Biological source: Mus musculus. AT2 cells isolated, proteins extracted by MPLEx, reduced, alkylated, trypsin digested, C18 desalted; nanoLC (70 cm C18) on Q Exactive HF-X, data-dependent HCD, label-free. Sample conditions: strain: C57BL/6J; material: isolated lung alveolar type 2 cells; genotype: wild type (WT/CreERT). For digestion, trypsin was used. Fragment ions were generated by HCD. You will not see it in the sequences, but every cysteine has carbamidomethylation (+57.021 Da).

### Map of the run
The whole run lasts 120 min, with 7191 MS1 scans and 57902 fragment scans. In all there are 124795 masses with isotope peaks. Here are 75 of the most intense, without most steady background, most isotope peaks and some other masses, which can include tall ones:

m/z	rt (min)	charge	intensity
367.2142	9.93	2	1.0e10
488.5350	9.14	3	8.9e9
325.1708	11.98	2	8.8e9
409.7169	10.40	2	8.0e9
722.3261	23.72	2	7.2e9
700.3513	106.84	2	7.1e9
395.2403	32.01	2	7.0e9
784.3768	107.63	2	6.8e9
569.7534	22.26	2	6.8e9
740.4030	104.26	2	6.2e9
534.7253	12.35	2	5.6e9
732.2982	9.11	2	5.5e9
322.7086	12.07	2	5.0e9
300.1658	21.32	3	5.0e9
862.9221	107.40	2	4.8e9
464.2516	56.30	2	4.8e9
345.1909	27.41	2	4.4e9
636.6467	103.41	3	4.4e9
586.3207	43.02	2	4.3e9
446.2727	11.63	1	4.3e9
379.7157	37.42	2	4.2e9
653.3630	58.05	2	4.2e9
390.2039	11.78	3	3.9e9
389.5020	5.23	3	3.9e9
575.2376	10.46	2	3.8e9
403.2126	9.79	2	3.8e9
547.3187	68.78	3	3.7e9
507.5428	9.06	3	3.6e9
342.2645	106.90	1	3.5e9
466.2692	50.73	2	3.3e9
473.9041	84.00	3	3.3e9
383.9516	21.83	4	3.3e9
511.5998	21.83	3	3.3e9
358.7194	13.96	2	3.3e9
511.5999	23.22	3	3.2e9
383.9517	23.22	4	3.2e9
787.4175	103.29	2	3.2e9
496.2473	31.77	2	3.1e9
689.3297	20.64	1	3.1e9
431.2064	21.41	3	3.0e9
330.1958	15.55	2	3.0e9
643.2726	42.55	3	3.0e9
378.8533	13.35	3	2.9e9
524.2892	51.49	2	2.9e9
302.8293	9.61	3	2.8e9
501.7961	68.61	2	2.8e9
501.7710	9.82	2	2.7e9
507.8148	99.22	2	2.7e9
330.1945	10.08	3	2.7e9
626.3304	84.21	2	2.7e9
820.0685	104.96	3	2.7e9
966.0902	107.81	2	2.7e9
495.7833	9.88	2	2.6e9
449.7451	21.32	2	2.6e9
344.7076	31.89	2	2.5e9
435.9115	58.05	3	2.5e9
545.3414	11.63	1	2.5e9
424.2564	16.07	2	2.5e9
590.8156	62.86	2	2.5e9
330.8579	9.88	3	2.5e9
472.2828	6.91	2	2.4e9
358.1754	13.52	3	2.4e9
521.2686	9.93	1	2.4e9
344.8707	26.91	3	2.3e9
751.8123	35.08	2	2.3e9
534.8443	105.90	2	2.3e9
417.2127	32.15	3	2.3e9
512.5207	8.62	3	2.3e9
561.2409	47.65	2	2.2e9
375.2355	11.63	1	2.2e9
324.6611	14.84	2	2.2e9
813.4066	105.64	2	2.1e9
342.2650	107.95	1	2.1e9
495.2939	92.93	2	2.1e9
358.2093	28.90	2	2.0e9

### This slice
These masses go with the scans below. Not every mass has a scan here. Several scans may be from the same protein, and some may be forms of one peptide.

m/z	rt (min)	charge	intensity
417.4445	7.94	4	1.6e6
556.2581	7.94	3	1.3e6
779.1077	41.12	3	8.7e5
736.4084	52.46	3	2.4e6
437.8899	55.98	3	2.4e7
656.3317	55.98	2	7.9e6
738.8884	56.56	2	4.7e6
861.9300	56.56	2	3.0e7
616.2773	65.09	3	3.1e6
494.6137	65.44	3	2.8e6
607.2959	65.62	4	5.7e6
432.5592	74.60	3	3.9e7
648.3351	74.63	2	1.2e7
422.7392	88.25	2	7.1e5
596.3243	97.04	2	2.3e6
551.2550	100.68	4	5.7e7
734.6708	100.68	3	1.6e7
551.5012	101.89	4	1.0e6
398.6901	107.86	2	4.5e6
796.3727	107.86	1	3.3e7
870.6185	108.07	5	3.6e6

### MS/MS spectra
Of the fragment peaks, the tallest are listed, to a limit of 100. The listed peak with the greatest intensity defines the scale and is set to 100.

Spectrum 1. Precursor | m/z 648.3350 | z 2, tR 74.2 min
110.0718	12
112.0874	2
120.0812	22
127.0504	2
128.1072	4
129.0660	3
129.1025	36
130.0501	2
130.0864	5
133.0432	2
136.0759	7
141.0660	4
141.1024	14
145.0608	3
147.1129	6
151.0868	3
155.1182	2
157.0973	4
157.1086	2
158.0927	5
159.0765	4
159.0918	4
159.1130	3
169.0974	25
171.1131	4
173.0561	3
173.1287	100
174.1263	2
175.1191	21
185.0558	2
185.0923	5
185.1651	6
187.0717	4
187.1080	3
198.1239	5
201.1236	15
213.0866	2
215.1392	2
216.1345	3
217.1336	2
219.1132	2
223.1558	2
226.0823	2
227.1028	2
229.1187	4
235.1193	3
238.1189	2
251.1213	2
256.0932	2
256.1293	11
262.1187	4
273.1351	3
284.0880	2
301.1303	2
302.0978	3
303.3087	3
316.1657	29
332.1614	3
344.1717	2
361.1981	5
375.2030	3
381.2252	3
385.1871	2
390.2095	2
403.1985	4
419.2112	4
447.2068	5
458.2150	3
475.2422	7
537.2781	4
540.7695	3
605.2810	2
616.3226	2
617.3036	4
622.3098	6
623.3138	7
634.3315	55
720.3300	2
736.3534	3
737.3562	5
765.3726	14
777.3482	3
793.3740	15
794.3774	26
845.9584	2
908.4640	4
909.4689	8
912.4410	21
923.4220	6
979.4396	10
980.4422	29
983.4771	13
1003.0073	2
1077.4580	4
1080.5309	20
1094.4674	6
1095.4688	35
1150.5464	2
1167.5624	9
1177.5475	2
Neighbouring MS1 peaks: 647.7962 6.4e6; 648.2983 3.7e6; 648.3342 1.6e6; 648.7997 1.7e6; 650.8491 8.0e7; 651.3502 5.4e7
First choice: KSPAFMPFSAGR
Posterior probability: 0.99
From: Cytochrome P450 2F2 (Cyp2f2, P33267)
Peak annotations: [(634.3315, "y6"), (316.1657, "PAF internal"), (120.0812, "imm F"), (175.1191, "y1"), (912.4410, "y8"), (1080.5309, "y10"), (765.3726, "y7"), (983.4771, "y9"), (256.1293, "SPA internal"), (1167.5624, "y11"), (447.2068, "PAFM internal"), (198.1239, "b2-18"), (158.0927, "y1-17"), (537.2781, "y5"), (403.1985, "SPAF internal"), (617.3036, "y6-17"), (540.7695, "y10(2+)"), (216.1345, "b2"), (332.1614, "PFS internal"), (390.2095, "y4"), (157.1086, "y1-18"), (112.0874, "imm R-17"), (616.3226, "y6-18"), (1150.5464, "y11-17"), (238.1189, "SPA-18 internal")]

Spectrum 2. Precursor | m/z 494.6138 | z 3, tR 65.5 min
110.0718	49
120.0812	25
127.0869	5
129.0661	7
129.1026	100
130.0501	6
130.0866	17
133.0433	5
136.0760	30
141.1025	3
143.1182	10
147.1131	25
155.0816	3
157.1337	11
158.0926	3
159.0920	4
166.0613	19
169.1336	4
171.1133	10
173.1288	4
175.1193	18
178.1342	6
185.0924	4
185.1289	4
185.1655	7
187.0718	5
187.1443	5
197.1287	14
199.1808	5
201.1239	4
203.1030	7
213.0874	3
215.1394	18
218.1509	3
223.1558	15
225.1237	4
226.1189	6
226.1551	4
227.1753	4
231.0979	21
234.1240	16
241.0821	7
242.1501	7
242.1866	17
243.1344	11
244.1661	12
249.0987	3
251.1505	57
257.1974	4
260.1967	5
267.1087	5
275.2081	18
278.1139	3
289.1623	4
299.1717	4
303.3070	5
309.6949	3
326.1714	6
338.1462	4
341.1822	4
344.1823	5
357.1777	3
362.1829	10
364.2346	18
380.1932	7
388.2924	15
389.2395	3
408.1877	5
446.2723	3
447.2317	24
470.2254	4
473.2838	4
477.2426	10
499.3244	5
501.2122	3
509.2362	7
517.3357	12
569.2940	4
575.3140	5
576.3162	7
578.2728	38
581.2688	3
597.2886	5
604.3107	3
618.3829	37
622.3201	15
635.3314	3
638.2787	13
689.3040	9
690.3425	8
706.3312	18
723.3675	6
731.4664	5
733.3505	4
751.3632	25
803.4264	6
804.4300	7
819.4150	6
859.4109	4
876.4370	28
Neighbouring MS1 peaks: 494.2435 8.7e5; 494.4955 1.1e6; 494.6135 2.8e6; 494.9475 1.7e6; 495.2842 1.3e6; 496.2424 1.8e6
First choice: IHLEEEITELKK
Posterior probability: 0.99
From: Centrosomal protein of 128 kDa (Cep128, Q8BI22)
Peak annotations: [(129.1026, "y1-18"), (251.1505, "b2"), (110.0718, "imm H"), (618.3829, "y5"), (751.3632, "b6"), (147.1131, "y1"), (364.2346, "b3"), (275.2081, "y2"), (130.0866, "y1-17"), (622.3201, "b5"), (388.2924, "y3"), (223.1558, "a2"), (517.3357, "y4"), (362.1829, "HLE-18 internal"), (380.1932, "HLE internal"), (509.2362, "HLEE internal"), (326.1714, "EIT-18 internal"), (723.3675, "a6"), (499.3244, "y4-18"), (731.4664, "y6"), (344.1823, "EIT internal"), (257.1974, "y2-18"), (733.3505, "b6-18"), (309.6949, "y5(2+)"), (604.3107, "b10(2+)")]

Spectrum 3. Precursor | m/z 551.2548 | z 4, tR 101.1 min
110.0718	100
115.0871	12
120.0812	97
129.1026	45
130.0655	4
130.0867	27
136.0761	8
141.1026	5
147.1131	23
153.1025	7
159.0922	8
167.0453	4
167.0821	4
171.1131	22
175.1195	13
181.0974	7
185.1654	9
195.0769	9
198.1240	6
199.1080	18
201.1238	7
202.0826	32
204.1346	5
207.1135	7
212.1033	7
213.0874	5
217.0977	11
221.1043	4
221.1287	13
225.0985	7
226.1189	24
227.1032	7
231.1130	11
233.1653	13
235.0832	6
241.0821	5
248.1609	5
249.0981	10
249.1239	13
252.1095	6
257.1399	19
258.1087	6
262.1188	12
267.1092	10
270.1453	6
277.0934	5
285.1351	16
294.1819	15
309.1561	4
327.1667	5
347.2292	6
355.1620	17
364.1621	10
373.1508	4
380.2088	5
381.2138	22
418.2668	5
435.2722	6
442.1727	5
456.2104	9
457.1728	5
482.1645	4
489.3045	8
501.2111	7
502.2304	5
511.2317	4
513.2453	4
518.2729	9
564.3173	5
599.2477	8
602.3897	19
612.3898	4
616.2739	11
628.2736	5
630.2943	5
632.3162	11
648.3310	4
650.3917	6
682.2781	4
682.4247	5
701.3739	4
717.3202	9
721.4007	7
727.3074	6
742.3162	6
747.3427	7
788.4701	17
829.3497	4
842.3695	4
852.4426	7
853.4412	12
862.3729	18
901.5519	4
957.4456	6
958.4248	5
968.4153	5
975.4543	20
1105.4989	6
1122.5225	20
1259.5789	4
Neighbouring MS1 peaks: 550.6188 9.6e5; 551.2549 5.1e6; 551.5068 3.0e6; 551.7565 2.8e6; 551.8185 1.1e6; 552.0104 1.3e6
First choice: TPQEFNPEHFLDDNHSFK
Posterior probability: 0.99
From: Cytochrome P450 2F2 (Cyp2f2, P33267)
Peak annotations: [(110.0718, "imm H"), (120.0812, "imm F"), (129.1026, "y1-18"), (130.0867, "y1-17"), (226.1189, "PQ internal"), (147.1131, "y1"), (171.1131, "a2"), (381.2138, "y3"), (975.4543, "y8"), (1122.5225, "y9"), (257.1399, "HF-28 internal"), (199.1080, "b2"), (862.3729, "y7"), (355.1620, "PQE internal"), (285.1351, "HF internal"), (294.1819, "y2"), (262.1188, "FN internal"), (616.2739, "PQEFN internal"), (632.3162, "y5"), (249.0981, "EH-18 internal"), (364.1621, "PEH internal"), (267.1092, "EH internal"), (456.2104, "b4"), (518.2729, "y4"), (717.3202, "b6"), (212.1033, "NP internal"), (227.1032, "PE internal"), (181.0974, "b2-18"), (747.3427, "y6"), (225.0985, "HS internal"), (957.4456, "y8-18"), (1105.4989, "y9-17"), (252.1095, "NH internal"), (258.1087, "QE internal"), (198.1240, "PQ-28 internal"), (958.4248, "y8-17"), (327.1667, "b3"), (502.2304, "PQEF internal"), (630.2943, "y10(2+)"), (309.1561, "b3-18"), (513.2453, "HFLD internal"), (482.1645, "DDNH internal"), (1259.5789, "y10"), (511.2317, "PEHF internal")]
Probable second peptide in the scan: SNIWLAAVTK/2 at m/z 551.82, with b2 202.0826, y2 248.1609, y3 347.2292, y4 418.2668, y5 489.3045, y6 602.3897, y7 788.4701, y8 901.5519

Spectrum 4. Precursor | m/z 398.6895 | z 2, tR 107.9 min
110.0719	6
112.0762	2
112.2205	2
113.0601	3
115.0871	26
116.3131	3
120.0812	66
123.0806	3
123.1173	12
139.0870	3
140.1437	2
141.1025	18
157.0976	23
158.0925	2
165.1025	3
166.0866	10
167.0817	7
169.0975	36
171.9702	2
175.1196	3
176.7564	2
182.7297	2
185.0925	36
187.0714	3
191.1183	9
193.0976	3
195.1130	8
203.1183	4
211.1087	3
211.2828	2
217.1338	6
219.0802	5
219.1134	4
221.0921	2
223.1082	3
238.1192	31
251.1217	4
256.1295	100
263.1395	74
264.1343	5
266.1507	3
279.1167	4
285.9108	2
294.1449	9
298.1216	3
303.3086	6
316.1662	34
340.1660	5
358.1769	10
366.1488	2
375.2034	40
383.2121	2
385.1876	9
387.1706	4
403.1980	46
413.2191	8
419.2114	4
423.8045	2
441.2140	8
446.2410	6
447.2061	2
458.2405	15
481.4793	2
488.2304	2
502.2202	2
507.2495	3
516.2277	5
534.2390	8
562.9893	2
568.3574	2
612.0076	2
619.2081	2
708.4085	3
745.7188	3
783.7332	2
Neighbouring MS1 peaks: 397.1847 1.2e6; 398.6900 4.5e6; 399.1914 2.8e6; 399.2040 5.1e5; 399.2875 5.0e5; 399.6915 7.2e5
First choice: SPAFMPF
Posterior probability: 0.90
From: Cytochrome P450 2F2 (Cyp2f2, P33267)
Peak annotations: [(256.1295, "b3"), (263.1395, "y2"), (120.0812, "imm F"), (403.1980, "b4"), (375.2034, "a4"), (169.0975, "PA internal"), (185.0925, "b2"), (316.1662, "PAF internal"), (238.1192, "b3-18"), (157.0976, "a2"), (141.1025, "PA-28 internal"), (166.0866, "y1"), (385.1876, "b4-18"), (191.1183, "AF-28 internal"), (534.2390, "b5"), (167.0817, "b2-18"), (516.2277, "b5-18"), (251.1217, "FM-28 internal"), (279.1167, "FM internal"), (219.1134, "AF internal"), (447.2061, "PAFM internal")]

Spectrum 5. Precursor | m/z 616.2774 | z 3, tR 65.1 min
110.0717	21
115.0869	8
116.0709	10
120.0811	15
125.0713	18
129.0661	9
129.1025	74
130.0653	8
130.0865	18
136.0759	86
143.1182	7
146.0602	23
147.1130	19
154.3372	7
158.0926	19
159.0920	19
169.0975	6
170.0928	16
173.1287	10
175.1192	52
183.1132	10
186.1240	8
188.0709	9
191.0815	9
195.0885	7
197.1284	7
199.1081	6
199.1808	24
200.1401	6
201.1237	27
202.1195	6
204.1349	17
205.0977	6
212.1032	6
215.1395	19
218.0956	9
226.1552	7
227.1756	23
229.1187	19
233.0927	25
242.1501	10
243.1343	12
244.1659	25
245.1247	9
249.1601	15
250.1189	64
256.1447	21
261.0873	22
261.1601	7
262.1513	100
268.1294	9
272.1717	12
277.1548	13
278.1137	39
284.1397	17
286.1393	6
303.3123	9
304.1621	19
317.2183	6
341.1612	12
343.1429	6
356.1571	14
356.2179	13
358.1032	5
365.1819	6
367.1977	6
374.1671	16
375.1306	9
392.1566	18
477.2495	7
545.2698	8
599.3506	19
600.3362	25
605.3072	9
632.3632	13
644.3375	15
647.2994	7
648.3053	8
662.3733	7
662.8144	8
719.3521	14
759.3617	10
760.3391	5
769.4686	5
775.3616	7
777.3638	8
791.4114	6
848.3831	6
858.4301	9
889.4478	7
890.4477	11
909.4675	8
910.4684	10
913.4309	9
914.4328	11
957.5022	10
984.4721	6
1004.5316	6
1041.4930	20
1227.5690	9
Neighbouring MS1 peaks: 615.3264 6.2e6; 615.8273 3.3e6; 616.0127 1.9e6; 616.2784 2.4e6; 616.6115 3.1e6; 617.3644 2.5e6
First choice: NYNMPWGAGHNQCLGK
Posterior probability: 0.99
From: Prostacyclin synthase (Ptgis, O35074)
Peak annotations: [(136.0759, "imm Y"), (129.1025, "y1-18"), (250.1189, "a2"), (278.1137, "b2"), (261.0873, "b2-17"), (110.0717, "imm H"), (1041.4930, "y10"), (159.0920, "imm W"), (147.1130, "y1"), (130.0865, "y1-17"), (392.1566, "b3"), (204.1349, "y2"), (719.3521, "y6"), (341.1612, "PWG internal"), (913.4309, "y8"), (1227.5690, "y11"), (605.3072, "y5"), (375.1306, "b3-17"), (662.8144, "y12(2+)"), (186.1240, "y2-18"), (477.2495, "y4"), (343.1429, "NMP internal"), (984.4721, "y9"), (317.2183, "y3")]

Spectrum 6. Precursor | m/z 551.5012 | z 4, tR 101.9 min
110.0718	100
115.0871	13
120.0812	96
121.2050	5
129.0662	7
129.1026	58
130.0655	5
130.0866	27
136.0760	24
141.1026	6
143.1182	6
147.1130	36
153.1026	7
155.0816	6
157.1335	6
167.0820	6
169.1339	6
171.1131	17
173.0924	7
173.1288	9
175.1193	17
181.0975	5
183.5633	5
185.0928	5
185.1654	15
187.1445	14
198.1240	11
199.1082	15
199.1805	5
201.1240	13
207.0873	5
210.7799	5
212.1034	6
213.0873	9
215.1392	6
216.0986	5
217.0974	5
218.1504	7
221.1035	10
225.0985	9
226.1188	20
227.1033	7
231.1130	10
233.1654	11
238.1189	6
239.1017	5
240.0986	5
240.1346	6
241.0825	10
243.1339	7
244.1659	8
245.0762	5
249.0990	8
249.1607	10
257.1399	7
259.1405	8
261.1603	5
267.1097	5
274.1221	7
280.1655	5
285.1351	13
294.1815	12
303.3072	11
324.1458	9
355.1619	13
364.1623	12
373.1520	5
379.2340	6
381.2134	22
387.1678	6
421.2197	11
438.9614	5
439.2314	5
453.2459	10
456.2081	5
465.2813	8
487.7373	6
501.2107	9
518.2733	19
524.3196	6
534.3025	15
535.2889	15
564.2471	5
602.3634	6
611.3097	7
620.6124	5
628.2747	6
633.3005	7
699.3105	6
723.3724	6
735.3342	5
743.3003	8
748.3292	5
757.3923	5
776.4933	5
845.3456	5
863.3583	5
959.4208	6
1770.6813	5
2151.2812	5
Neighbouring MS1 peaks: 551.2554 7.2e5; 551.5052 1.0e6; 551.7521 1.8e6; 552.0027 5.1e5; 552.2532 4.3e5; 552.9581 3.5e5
Relative to scan 3, the neutral mass is about 0.99 Da heavier. Recurring here: scan 3's b2, b4, y1, y2, y3 and y4. Moved by the same mass: scan 3's y5 to 633.3005, y6 to 748.3292, y7 to 863.3583.
First choice: TPQEFNPEHFLDDN(deam)HSFK
Posterior probability: 0.99
From: Cytochrome P450 2F2 (Cyp2f2, P33267)
Peak annotations: [(110.0718, "imm H"), (120.0812, "imm F"), (129.1026, "y1-18"), (147.1130, "y1"), (130.0866, "y1-17"), (381.2134, "y3"), (518.2733, "y4"), (171.1131, "a2"), (199.1082, "b2"), (355.1619, "PQE internal"), (294.1815, "y2"), (364.1623, "PEH internal"), (633.3005, "y5"), (959.4208, "y8-17"), (699.3105, "b6-18"), (845.3456, "y7-18"), (748.3292, "y6"), (181.0975, "b2-18"), (863.3583, "y7"), (456.2081, "b4")]

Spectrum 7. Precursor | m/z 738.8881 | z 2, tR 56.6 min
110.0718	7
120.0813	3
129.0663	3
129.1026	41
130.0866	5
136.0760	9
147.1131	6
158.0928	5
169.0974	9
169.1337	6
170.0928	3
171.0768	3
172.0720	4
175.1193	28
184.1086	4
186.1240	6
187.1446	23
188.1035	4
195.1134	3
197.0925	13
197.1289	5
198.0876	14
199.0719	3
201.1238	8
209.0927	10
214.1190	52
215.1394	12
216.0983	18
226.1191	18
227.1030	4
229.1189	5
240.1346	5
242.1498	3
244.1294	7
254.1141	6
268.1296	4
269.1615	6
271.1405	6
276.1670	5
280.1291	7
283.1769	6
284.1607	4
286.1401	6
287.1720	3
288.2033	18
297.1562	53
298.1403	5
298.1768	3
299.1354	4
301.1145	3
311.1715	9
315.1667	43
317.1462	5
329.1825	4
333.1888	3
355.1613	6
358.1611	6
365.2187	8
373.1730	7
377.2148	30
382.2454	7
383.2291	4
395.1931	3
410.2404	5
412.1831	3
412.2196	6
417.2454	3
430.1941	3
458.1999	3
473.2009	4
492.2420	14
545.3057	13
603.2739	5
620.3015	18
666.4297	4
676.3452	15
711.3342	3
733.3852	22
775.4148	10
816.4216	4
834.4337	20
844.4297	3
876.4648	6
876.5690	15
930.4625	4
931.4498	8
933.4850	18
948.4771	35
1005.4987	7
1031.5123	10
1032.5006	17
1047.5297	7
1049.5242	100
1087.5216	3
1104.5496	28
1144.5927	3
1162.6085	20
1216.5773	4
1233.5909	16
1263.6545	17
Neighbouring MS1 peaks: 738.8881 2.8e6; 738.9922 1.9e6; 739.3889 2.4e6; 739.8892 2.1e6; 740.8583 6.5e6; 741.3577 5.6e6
First choice: VNTITNTLQDTTR
Posterior probability: 0.99
From: Centrosomal protein of 128 kDa (Cep128, Q8BI22)
Peak annotations: [(1049.5242, "y9"), (297.1562, "b3-18"), (214.1190, "b2"), (315.1667, "b3"), (948.4771, "y8"), (377.2148, "y3"), (175.1193, "y1"), (187.1446, "TI-28 internal"), (733.3852, "y6"), (1162.6085, "y10"), (834.4337, "y7"), (620.3015, "y5"), (216.0983, "NT internal"), (1263.6545, "y11"), (1032.5006, "y9-17"), (198.0876, "NT-18 internal"), (492.2420, "y4"), (197.0925, "b2-17"), (215.1394, "TI internal"), (1031.5123, "y9-18"), (311.1715, "NTI-18 internal"), (931.4498, "y8-17"), (186.1240, "a2"), (276.1670, "y2"), (317.1462, "TNT internal"), (603.2739, "y5-17"), (197.1289, "TI-18 internal"), (410.2404, "b4-18"), (158.0928, "y1-17"), (298.1403, "b3-17"), (816.4216, "y7-18"), (329.1825, "NTI internal"), (930.4625, "y8-18"), (188.1035, "NT-28 internal"), (299.1354, "TNT-18 internal"), (242.1498, "LQ internal"), (287.1720, "a3"), (1144.5927, "y10-18")]

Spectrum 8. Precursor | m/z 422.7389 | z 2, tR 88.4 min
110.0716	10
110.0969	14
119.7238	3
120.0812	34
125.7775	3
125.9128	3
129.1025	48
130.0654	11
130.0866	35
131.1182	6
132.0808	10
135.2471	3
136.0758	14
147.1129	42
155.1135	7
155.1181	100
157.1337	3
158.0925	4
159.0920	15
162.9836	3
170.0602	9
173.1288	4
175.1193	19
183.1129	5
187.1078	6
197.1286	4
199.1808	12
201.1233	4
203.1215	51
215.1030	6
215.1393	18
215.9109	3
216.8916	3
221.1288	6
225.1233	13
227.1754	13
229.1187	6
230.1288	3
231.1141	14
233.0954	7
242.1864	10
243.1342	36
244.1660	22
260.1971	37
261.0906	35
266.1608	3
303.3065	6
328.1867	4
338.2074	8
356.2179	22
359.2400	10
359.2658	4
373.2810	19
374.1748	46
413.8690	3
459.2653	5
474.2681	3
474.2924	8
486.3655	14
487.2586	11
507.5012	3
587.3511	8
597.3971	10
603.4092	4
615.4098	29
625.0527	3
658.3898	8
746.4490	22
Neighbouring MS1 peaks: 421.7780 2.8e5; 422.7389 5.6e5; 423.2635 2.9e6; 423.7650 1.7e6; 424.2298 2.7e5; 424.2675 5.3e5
First choice: not identified

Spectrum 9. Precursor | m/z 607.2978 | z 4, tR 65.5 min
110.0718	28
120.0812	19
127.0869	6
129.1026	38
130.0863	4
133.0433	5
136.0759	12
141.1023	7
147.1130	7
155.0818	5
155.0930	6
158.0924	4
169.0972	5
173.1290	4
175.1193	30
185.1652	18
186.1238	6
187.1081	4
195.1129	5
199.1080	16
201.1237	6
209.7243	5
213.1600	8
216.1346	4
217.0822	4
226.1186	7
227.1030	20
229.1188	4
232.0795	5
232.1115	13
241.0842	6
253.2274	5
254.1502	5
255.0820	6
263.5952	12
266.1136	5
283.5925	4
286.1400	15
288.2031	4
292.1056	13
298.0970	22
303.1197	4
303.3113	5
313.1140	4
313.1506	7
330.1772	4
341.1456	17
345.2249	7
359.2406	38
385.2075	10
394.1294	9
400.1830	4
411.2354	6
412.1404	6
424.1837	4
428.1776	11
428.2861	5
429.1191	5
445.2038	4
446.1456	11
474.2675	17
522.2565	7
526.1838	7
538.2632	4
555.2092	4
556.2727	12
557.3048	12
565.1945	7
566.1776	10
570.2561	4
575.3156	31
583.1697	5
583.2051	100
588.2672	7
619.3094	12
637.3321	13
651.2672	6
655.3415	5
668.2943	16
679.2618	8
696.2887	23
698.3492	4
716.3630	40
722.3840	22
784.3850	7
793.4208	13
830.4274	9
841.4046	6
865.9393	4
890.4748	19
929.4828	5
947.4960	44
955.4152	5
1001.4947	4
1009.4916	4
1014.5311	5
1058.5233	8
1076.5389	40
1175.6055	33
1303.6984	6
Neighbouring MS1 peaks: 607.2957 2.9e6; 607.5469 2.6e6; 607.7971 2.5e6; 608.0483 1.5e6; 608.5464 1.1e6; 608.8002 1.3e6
First choice: HCNNGIPENSKVEGPAFTDAIR
Posterior probability: 0.99
From: Protein Niban 2 (Niban2, Q8R1F1)
Peak annotations: [(583.2051, "b5"), (947.4960, "y9"), (1076.5389, "y10"), (359.2406, "y3"), (1175.6055, "y11"), (575.3156, "y5"), (175.1193, "y1"), (110.0718, "imm H"), (696.2887, "b6"), (722.3840, "y6"), (298.0970, "b2"), (227.1030, "PE internal"), (890.4748, "y8"), (120.0812, "imm F"), (341.1456, "PEN internal"), (474.2675, "y4"), (668.2943, "a6"), (199.1080, "PE-28 internal"), (286.1400, "VEG internal"), (793.4208, "y7"), (292.1056, "b5(2+)"), (557.3048, "y5-18"), (556.2727, "PENSK internal"), (263.5952, "b4(2+)"), (428.1776, "PENS internal"), (446.1456, "CNNG internal"), (566.1776, "b5-17"), (394.1294, "b3-18"), (679.2618, "b6-17"), (1058.5233, "y10-18"), (226.1186, "GPA internal"), (565.1945, "b5-18"), (141.1023, "PA-28 internal"), (526.1838, "b4"), (255.0820, "b4-17(2+)"), (201.1237, "VE-28 internal"), (1303.6984, "y12"), (127.0869, "GP-28 internal"), (412.1404, "b3"), (655.3415, "PENSKV internal"), (929.4828, "y9-18"), (133.0433, "imm C(cam)"), (169.0972, "PA internal"), (155.0818, "GP internal"), (158.0924, "y1-17"), (865.9393, "y16(2+)"), (288.2031, "y2"), (229.1188, "VE internal"), (217.0822, "TD internal"), (216.1346, "SK internal"), (555.2092, "a5"), (283.5925, "b5-17(2+)"), (330.1772, "NSK internal")]

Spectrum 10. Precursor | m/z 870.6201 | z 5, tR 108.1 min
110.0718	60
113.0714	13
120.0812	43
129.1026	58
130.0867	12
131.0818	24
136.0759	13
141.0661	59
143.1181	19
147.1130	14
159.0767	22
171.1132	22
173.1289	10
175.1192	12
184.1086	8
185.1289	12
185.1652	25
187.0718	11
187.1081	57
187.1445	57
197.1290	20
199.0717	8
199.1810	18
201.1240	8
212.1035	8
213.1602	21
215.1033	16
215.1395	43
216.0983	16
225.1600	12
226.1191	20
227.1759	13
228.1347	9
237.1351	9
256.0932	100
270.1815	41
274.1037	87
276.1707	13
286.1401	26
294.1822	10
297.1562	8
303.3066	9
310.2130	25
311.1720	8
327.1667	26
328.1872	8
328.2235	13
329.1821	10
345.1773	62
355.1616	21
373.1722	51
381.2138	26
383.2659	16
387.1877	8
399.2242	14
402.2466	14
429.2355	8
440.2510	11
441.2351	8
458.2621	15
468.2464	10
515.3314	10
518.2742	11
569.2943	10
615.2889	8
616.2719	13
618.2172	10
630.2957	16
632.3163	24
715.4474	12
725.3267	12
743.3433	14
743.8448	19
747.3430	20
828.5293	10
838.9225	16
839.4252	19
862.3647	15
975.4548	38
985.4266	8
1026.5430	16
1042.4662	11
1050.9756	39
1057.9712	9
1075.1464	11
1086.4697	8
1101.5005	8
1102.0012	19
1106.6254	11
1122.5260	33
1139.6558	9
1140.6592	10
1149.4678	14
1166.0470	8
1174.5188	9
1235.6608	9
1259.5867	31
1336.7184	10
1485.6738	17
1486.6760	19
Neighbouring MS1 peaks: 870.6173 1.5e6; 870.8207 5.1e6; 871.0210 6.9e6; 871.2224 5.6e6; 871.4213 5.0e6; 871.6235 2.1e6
Relative to scan 3, the neutral mass is about 2147.07 Da heavier. The peaks in common include scan 3's y4, y5, y6, y7, y8, y9, y10 and y10(2+).
First choice: GTDVITLLNTVHYDSDQFKTPQEFNPEHFLDDNHSFK
Posterior probability: 0.90
From: Cytochrome P450 2F2 (Cyp2f2, P33267)
Peak annotations: [(256.0932, "b3-18"), (274.1037, "b3"), (345.1773, "a4"), (110.0718, "imm H"), (141.0661, "b2-18"), (129.1026, "y1-18"), (187.1445, "IT-28 internal"), (187.1081, "DV-28 internal"), (373.1722, "b4"), (120.0812, "imm F"), (215.1395, "IT internal"), (1050.9756, "y17(2+)"), (975.4548, "y8"), (1122.5260, "y9"), (1259.5867, "y10"), (381.2138, "y3"), (327.1667, "TPQ internal"), (310.2130, "ITL-18 internal"), (185.1652, "VI-28 internal"), (131.0818, "a2"), (632.3163, "y5"), (159.0767, "b2"), (355.1616, "b4-18"), (213.1602, "VI internal"), (226.1191, "PQ internal"), (197.1290, "IT-18 internal"), (747.3430, "y6"), (743.8448, "y12(2+) 13C"), (1102.0012, "y18(2+) 13C"), (1486.6760, "y12 13C"), (199.1810, "LL-28 internal"), (1485.6738, "y12"), (216.0983, "NT internal"), (630.2957, "y10(2+)"), (215.1033, "DV internal"), (862.3647, "y7"), (743.3433, "y12(2+)"), (147.1130, "y1"), (227.1759, "LL internal"), (276.1707, "y2-18"), (328.2235, "ITL internal"), (136.0759, "imm Y"), (616.2719, "PQEFN internal"), (130.0867, "y1-17"), (518.2742, "y4"), (1042.4662, "y17-17(2+)"), (329.1821, "LNT internal"), (294.1822, "y2"), (173.1289, "TV-28 internal"), (468.2464, "b5-18"), (569.2943, "b6-18"), (237.1351, "VH internal"), (228.1347, "LN internal"), (212.1035, "NP internal"), (1101.5005, "y18(2+)"), (429.2355, "TDVI internal"), (201.1240, "TV internal"), (184.1086, "NP-28 internal"), (615.2889, "y5-17"), (311.1720, "LNT-18 internal"), (328.1872, "DVI internal")]

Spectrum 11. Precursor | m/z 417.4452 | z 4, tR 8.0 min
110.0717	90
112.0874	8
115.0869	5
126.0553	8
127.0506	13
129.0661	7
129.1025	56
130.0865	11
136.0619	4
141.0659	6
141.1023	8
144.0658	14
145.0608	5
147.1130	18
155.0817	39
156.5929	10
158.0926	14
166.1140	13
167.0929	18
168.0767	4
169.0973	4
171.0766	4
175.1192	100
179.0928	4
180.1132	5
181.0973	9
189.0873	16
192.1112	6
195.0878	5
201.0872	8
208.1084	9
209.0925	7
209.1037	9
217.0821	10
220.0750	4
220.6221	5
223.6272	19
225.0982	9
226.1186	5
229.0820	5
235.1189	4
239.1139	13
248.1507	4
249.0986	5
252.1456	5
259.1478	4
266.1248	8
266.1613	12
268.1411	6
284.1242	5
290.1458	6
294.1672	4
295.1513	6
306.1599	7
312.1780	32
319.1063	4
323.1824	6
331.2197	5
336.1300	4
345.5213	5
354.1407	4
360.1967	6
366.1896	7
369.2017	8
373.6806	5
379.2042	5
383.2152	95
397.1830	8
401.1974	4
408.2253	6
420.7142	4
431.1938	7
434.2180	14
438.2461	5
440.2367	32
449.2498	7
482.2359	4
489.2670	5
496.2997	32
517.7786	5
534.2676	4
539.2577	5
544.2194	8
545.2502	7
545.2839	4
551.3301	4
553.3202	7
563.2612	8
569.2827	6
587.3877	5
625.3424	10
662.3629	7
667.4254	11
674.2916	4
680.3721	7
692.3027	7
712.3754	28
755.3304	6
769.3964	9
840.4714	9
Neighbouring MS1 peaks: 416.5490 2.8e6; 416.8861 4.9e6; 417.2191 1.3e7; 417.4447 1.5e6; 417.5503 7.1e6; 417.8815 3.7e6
First choice: QPLSHQDDQGDDRR
Posterior probability: 0.90
From: Centrosomal protein of 128 kDa (Cep128, Q8BI22)
Peak annotations: [(175.1192, "y1"), (110.0717, "imm H"), (223.6272, "y3(2+)"), (158.0926, "y1-17"), (166.1140, "y2(2+)"), (208.1084, "b2-18"), (544.2194, "y9-17(2+)"), (112.0874, "imm R-17"), (431.1938, "y7(2+)"), (209.0925, "b2-17"), (408.2253, "b4-18"), (331.2197, "y2"), (373.6806, "y6(2+)"), (226.1186, "b2"), (545.2839, "b5-18")]

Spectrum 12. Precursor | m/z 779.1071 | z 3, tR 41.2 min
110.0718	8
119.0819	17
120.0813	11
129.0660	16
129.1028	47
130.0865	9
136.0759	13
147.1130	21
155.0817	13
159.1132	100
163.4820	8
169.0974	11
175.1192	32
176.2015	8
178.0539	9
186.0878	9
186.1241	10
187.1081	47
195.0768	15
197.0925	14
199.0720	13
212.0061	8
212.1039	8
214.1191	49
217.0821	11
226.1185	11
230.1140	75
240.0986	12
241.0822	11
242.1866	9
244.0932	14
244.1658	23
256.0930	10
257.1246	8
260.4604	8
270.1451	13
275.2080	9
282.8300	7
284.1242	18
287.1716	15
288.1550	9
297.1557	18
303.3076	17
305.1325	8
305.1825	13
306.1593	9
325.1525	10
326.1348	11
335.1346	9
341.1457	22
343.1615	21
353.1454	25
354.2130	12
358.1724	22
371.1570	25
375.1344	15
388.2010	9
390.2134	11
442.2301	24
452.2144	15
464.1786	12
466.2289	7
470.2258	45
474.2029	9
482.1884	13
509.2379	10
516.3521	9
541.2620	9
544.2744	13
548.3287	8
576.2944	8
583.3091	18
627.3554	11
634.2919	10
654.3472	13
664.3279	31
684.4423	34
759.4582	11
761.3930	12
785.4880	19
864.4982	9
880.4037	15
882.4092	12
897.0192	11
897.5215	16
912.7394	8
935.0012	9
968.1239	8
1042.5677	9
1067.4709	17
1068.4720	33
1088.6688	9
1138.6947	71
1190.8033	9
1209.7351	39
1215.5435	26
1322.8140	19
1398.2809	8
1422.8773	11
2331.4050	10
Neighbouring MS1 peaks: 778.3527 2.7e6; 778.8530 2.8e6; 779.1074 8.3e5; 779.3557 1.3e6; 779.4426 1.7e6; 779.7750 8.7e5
First choice: SVTQQPGSEVIAPQKTPAQLKK
Posterior probability: 0.99
From: Valine--tRNA ligase (Vars1, Q9Z1Q9)
Peak annotations: [(159.1132, "a2"), (1138.6947, "y10"), (129.1028, "y1-18"), (187.1081, "b2"), (470.2258, "PGSEV internal"), (1209.7351, "y11"), (684.4423, "y6"), (371.1570, "PGSE internal"), (358.1724, "TQQ internal"), (147.1130, "y1"), (1322.8140, "y12"), (785.4880, "y7"), (583.3091, "PGSEVI internal"), (297.1557, "APQ internal"), (544.2744, "b5"), (270.1451, "b3-18"), (354.2130, "PQK internal"), (169.0974, "b2-18"), (130.0865, "y1-17"), (275.2080, "y2"), (516.3521, "y4"), (288.1550, "b3")]

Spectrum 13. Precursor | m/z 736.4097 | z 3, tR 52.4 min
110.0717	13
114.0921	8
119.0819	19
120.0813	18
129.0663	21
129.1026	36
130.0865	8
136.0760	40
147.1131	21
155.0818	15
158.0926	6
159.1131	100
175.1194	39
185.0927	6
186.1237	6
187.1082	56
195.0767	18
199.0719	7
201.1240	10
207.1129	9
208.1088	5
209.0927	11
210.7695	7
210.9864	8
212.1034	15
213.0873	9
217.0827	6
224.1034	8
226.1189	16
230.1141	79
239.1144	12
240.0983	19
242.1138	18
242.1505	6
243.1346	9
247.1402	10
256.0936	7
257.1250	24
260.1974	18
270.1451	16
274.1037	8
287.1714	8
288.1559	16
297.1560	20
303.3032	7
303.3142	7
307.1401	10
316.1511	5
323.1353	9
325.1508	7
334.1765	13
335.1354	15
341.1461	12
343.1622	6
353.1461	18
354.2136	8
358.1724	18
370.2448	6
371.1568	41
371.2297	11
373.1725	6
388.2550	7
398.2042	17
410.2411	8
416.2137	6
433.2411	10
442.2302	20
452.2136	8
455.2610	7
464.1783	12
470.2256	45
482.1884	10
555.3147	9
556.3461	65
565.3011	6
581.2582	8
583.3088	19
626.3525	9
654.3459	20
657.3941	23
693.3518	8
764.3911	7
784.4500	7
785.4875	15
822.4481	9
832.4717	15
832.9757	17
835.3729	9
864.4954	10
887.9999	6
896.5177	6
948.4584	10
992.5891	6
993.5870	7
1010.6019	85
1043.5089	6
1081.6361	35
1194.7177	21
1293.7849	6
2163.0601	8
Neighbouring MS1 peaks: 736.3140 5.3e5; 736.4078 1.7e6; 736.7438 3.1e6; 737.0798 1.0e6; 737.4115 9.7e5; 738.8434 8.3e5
Compared with scan 12, the neutral mass is about 128.09 Da lighter. Recurring here: scan 12's b2, b3 and y1. Shifted by that mass: scan 12's y4 to 388.2550 (y3 here), y6 to 556.3461 (y5 here), y7 to 657.3941 (y6 here), y10 to 1010.6019 (y9 here), y11 to 1081.6361 (y10 here).
First choice: SVTQQPGSEVIAPQKTPAQLK
Posterior probability: 0.99
From: Valine--tRNA ligase (Vars1, Q9Z1Q9)
Peak annotations: [(159.1131, "a2"), (1010.6019, "y9"), (556.3461, "y5"), (187.1082, "b2"), (470.2256, "PGSEV internal"), (371.1568, "PGSE internal"), (129.1026, "y1-18"), (1081.6361, "y10"), (657.3941, "y6"), (1194.7177, "y11"), (147.1131, "y1"), (297.1560, "APQ internal"), (583.3088, "PGSEVI internal"), (358.1724, "TQQ internal"), (260.1974, "y2"), (242.1138, "PGS internal"), (832.9757, "y16(2+) 13C"), (398.2042, "b4-18"), (288.1559, "b3"), (270.1451, "b3-18"), (832.4717, "y16(2+)"), (785.4875, "y7"), (371.2297, "y3-17"), (354.2136, "PQK internal"), (130.0865, "y1-17"), (410.2411, "IAPQ internal"), (224.1034, "PGS-18 internal"), (274.1037, "GSE internal"), (256.0936, "GSE-18 internal"), (455.2610, "PQKT internal"), (993.5870, "y9-18 13C"), (388.2550, "y3"), (887.9999, "y17-17(2+)"), (1293.7849, "y12"), (370.2448, "y3-18"), (992.5891, "y9-18"), (416.2137, "b4"), (373.1725, "GSEV internal"), (316.1511, "SEV internal")]

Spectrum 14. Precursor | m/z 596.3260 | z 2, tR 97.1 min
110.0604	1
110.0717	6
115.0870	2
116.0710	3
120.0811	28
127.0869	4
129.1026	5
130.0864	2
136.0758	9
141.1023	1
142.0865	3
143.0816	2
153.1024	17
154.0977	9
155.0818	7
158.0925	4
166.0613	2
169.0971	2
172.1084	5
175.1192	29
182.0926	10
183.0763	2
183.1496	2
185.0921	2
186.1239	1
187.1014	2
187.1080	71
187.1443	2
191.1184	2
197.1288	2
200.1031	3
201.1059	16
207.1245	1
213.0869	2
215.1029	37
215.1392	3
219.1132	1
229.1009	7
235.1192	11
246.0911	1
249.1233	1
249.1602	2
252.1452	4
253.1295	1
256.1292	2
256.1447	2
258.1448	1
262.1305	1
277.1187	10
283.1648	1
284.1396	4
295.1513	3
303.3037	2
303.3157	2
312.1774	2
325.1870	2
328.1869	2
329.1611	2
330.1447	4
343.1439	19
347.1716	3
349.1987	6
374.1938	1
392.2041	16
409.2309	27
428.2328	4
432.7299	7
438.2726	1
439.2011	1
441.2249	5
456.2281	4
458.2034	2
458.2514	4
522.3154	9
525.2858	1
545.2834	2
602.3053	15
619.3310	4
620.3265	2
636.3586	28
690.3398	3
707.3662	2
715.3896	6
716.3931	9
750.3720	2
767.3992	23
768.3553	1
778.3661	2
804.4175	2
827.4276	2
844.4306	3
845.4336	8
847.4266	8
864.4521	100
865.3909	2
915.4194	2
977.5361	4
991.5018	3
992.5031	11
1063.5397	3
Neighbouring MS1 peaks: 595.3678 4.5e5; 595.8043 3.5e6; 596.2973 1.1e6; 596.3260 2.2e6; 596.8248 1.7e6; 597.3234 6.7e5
First choice: DVIPMNLPHR
Posterior probability: 0.90
From: Cytochrome P450 2F2 (Cyp2f2, P33267)
Peak annotations: [(864.4521, "y7"), (187.1080, "a2"), (215.1029, "b2"), (175.1192, "y1"), (636.3586, "y5"), (409.2309, "y3"), (767.3992, "y6"), (343.1439, "PMN internal"), (201.1059, "PM-28 internal"), (392.2041, "y3-17"), (235.1192, "PH internal"), (522.3154, "y4"), (847.4266, "y7-17"), (229.1009, "PM internal"), (432.7299, "y7(2+)"), (110.0717, "imm H"), (977.5361, "y8"), (456.2281, "IPMN internal"), (158.0925, "y1-17"), (619.3310, "y5-17"), (295.1513, "y2-17"), (690.3398, "PMNLPH internal"), (750.3720, "y6-17"), (328.1869, "b3"), (325.1870, "NLP internal"), (312.1774, "y2"), (246.0911, "MN internal"), (207.1245, "PH-28 internal")]

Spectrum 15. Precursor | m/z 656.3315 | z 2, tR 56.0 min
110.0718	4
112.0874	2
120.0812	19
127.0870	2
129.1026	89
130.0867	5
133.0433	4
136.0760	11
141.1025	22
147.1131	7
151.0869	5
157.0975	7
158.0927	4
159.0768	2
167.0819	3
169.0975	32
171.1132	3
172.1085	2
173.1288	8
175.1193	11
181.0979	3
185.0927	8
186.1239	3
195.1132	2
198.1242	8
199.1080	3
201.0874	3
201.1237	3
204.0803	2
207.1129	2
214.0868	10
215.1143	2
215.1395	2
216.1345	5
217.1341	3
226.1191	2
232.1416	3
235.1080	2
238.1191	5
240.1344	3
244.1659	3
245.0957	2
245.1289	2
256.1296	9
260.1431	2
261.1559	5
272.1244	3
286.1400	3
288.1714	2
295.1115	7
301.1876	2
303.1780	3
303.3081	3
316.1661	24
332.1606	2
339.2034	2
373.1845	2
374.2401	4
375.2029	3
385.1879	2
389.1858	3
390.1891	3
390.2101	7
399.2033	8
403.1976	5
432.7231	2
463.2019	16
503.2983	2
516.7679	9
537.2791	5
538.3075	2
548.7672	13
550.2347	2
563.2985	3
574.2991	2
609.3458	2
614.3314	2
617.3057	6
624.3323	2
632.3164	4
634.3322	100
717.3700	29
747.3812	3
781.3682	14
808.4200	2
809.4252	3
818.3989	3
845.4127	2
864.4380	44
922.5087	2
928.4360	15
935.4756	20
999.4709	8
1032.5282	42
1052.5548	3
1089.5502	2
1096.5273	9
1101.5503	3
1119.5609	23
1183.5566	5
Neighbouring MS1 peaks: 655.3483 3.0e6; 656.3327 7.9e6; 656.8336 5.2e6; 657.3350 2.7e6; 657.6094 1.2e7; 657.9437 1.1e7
Compared with scan 1, this peptide measures about 15.99 Da heavier. Shared peaks include scan 1's b2, y1, y4, y5 and y6. Moved by the same mass, divided by the ion's charge: that scan's y7 to 781.3682, y8 to 928.4360, y9 to 999.4709, y10 to 1096.5273, y10(2+) to 548.7672.
First choice: KSPAFM(ox)PFSAGR
Posterior probability: 0.99
From: Cytochrome P450 2F2 (Cyp2f2, P33267)
Peak annotations: [(634.3322, "y6"), (864.4380, "y8-64"), (1032.5282, "y10-64"), (717.3700, "y7-64"), (316.1661, "PAF internal"), (1119.5609, "y11-64"), (935.4756, "y9-64"), (120.0812, "imm F"), (463.2019, "PAFM(ox) internal"), (928.4360, "y8"), (781.3682, "y7"), (548.7672, "y10(2+)"), (175.1193, "y1"), (516.7679, "y10-64(2+)"), (256.1296, "SPA internal"), (1096.5273, "y10"), (999.4709, "y9"), (198.1242, "b2-18"), (390.2101, "y4"), (617.3057, "y6-17"), (238.1191, "SPA-18 internal"), (1183.5566, "y11"), (403.1976, "SPAF internal"), (537.2791, "y5"), (216.1345, "b2"), (158.0927, "y1-17"), (232.1416, "y2"), (303.1780, "y3"), (199.1080, "b2-17"), (373.1845, "y4-17"), (624.3323, "prec-64(2+)"), (112.0874, "imm R-17"), (614.3314, "b6-64"), (332.1606, "PFS internal"), (215.1143, "y2-17")]

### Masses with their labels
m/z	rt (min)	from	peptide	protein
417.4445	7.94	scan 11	QPLSHQDDQGDDRR	Cep128
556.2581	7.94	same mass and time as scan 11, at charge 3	QPLSHQDDQGDDRR	Cep128
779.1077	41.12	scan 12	SVTQQPGSEVIAPQKTPAQLKK	Vars1
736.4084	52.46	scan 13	SVTQQPGSEVIAPQKTPAQLK	Vars1
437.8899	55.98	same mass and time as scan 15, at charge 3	KSPAFM(ox)PFSAGR	Cyp2f2
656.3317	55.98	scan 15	KSPAFM(ox)PFSAGR	Cyp2f2
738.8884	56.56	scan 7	VNTITNTLQDTTR	Cep128
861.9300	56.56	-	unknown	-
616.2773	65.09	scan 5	NYNMPWGAGHNQCLGK	Ptgis
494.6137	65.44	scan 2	IHLEEEITELKK	Cep128
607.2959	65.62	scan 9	HCNNGIPENSKVEGPAFTDAIR	Niban2
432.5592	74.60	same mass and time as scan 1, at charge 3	KSPAFMPFSAGR	Cyp2f2
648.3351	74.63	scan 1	KSPAFMPFSAGR	Cyp2f2
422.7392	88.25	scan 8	unknown	-
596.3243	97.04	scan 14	DVIPMNLPHR	Cyp2f2
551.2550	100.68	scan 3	TPQEFNPEHFLDDNHSFK	Cyp2f2
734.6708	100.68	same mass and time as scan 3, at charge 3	TPQEFNPEHFLDDNHSFK	Cyp2f2
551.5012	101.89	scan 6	TPQEFNPEHFLDDN(deam)HSFK	Cyp2f2
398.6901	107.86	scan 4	SPAFMPF	Cyp2f2
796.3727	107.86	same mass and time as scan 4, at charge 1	SPAFMPF	Cyp2f2
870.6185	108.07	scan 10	GTDVITLLNTVHYDSDQFKTPQEFNPEHFLDDNHSFK	Cyp2f2

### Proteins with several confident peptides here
- Scans 1, 3, 4, 6, 10, 14 and 15: 5 peptides of Cytochrome P450 2F2 (Cyp2f2, P33267). These scans cover residues 361-370 and 385-433 of its 491 residues.
- Scans 2, 7 and 11: 3 peptides of Centrosomal protein of 128 kDa (Cep128, Q8BI22). These scans cover residues 41-53, 335-348 and 609-620 of its 1102 residues.
- Scans 12 and 13: 2 peptides of Valine--tRNA ligase (Vars1, Q9Z1Q9). These scans cover residues 215-236 of its 1263 residues.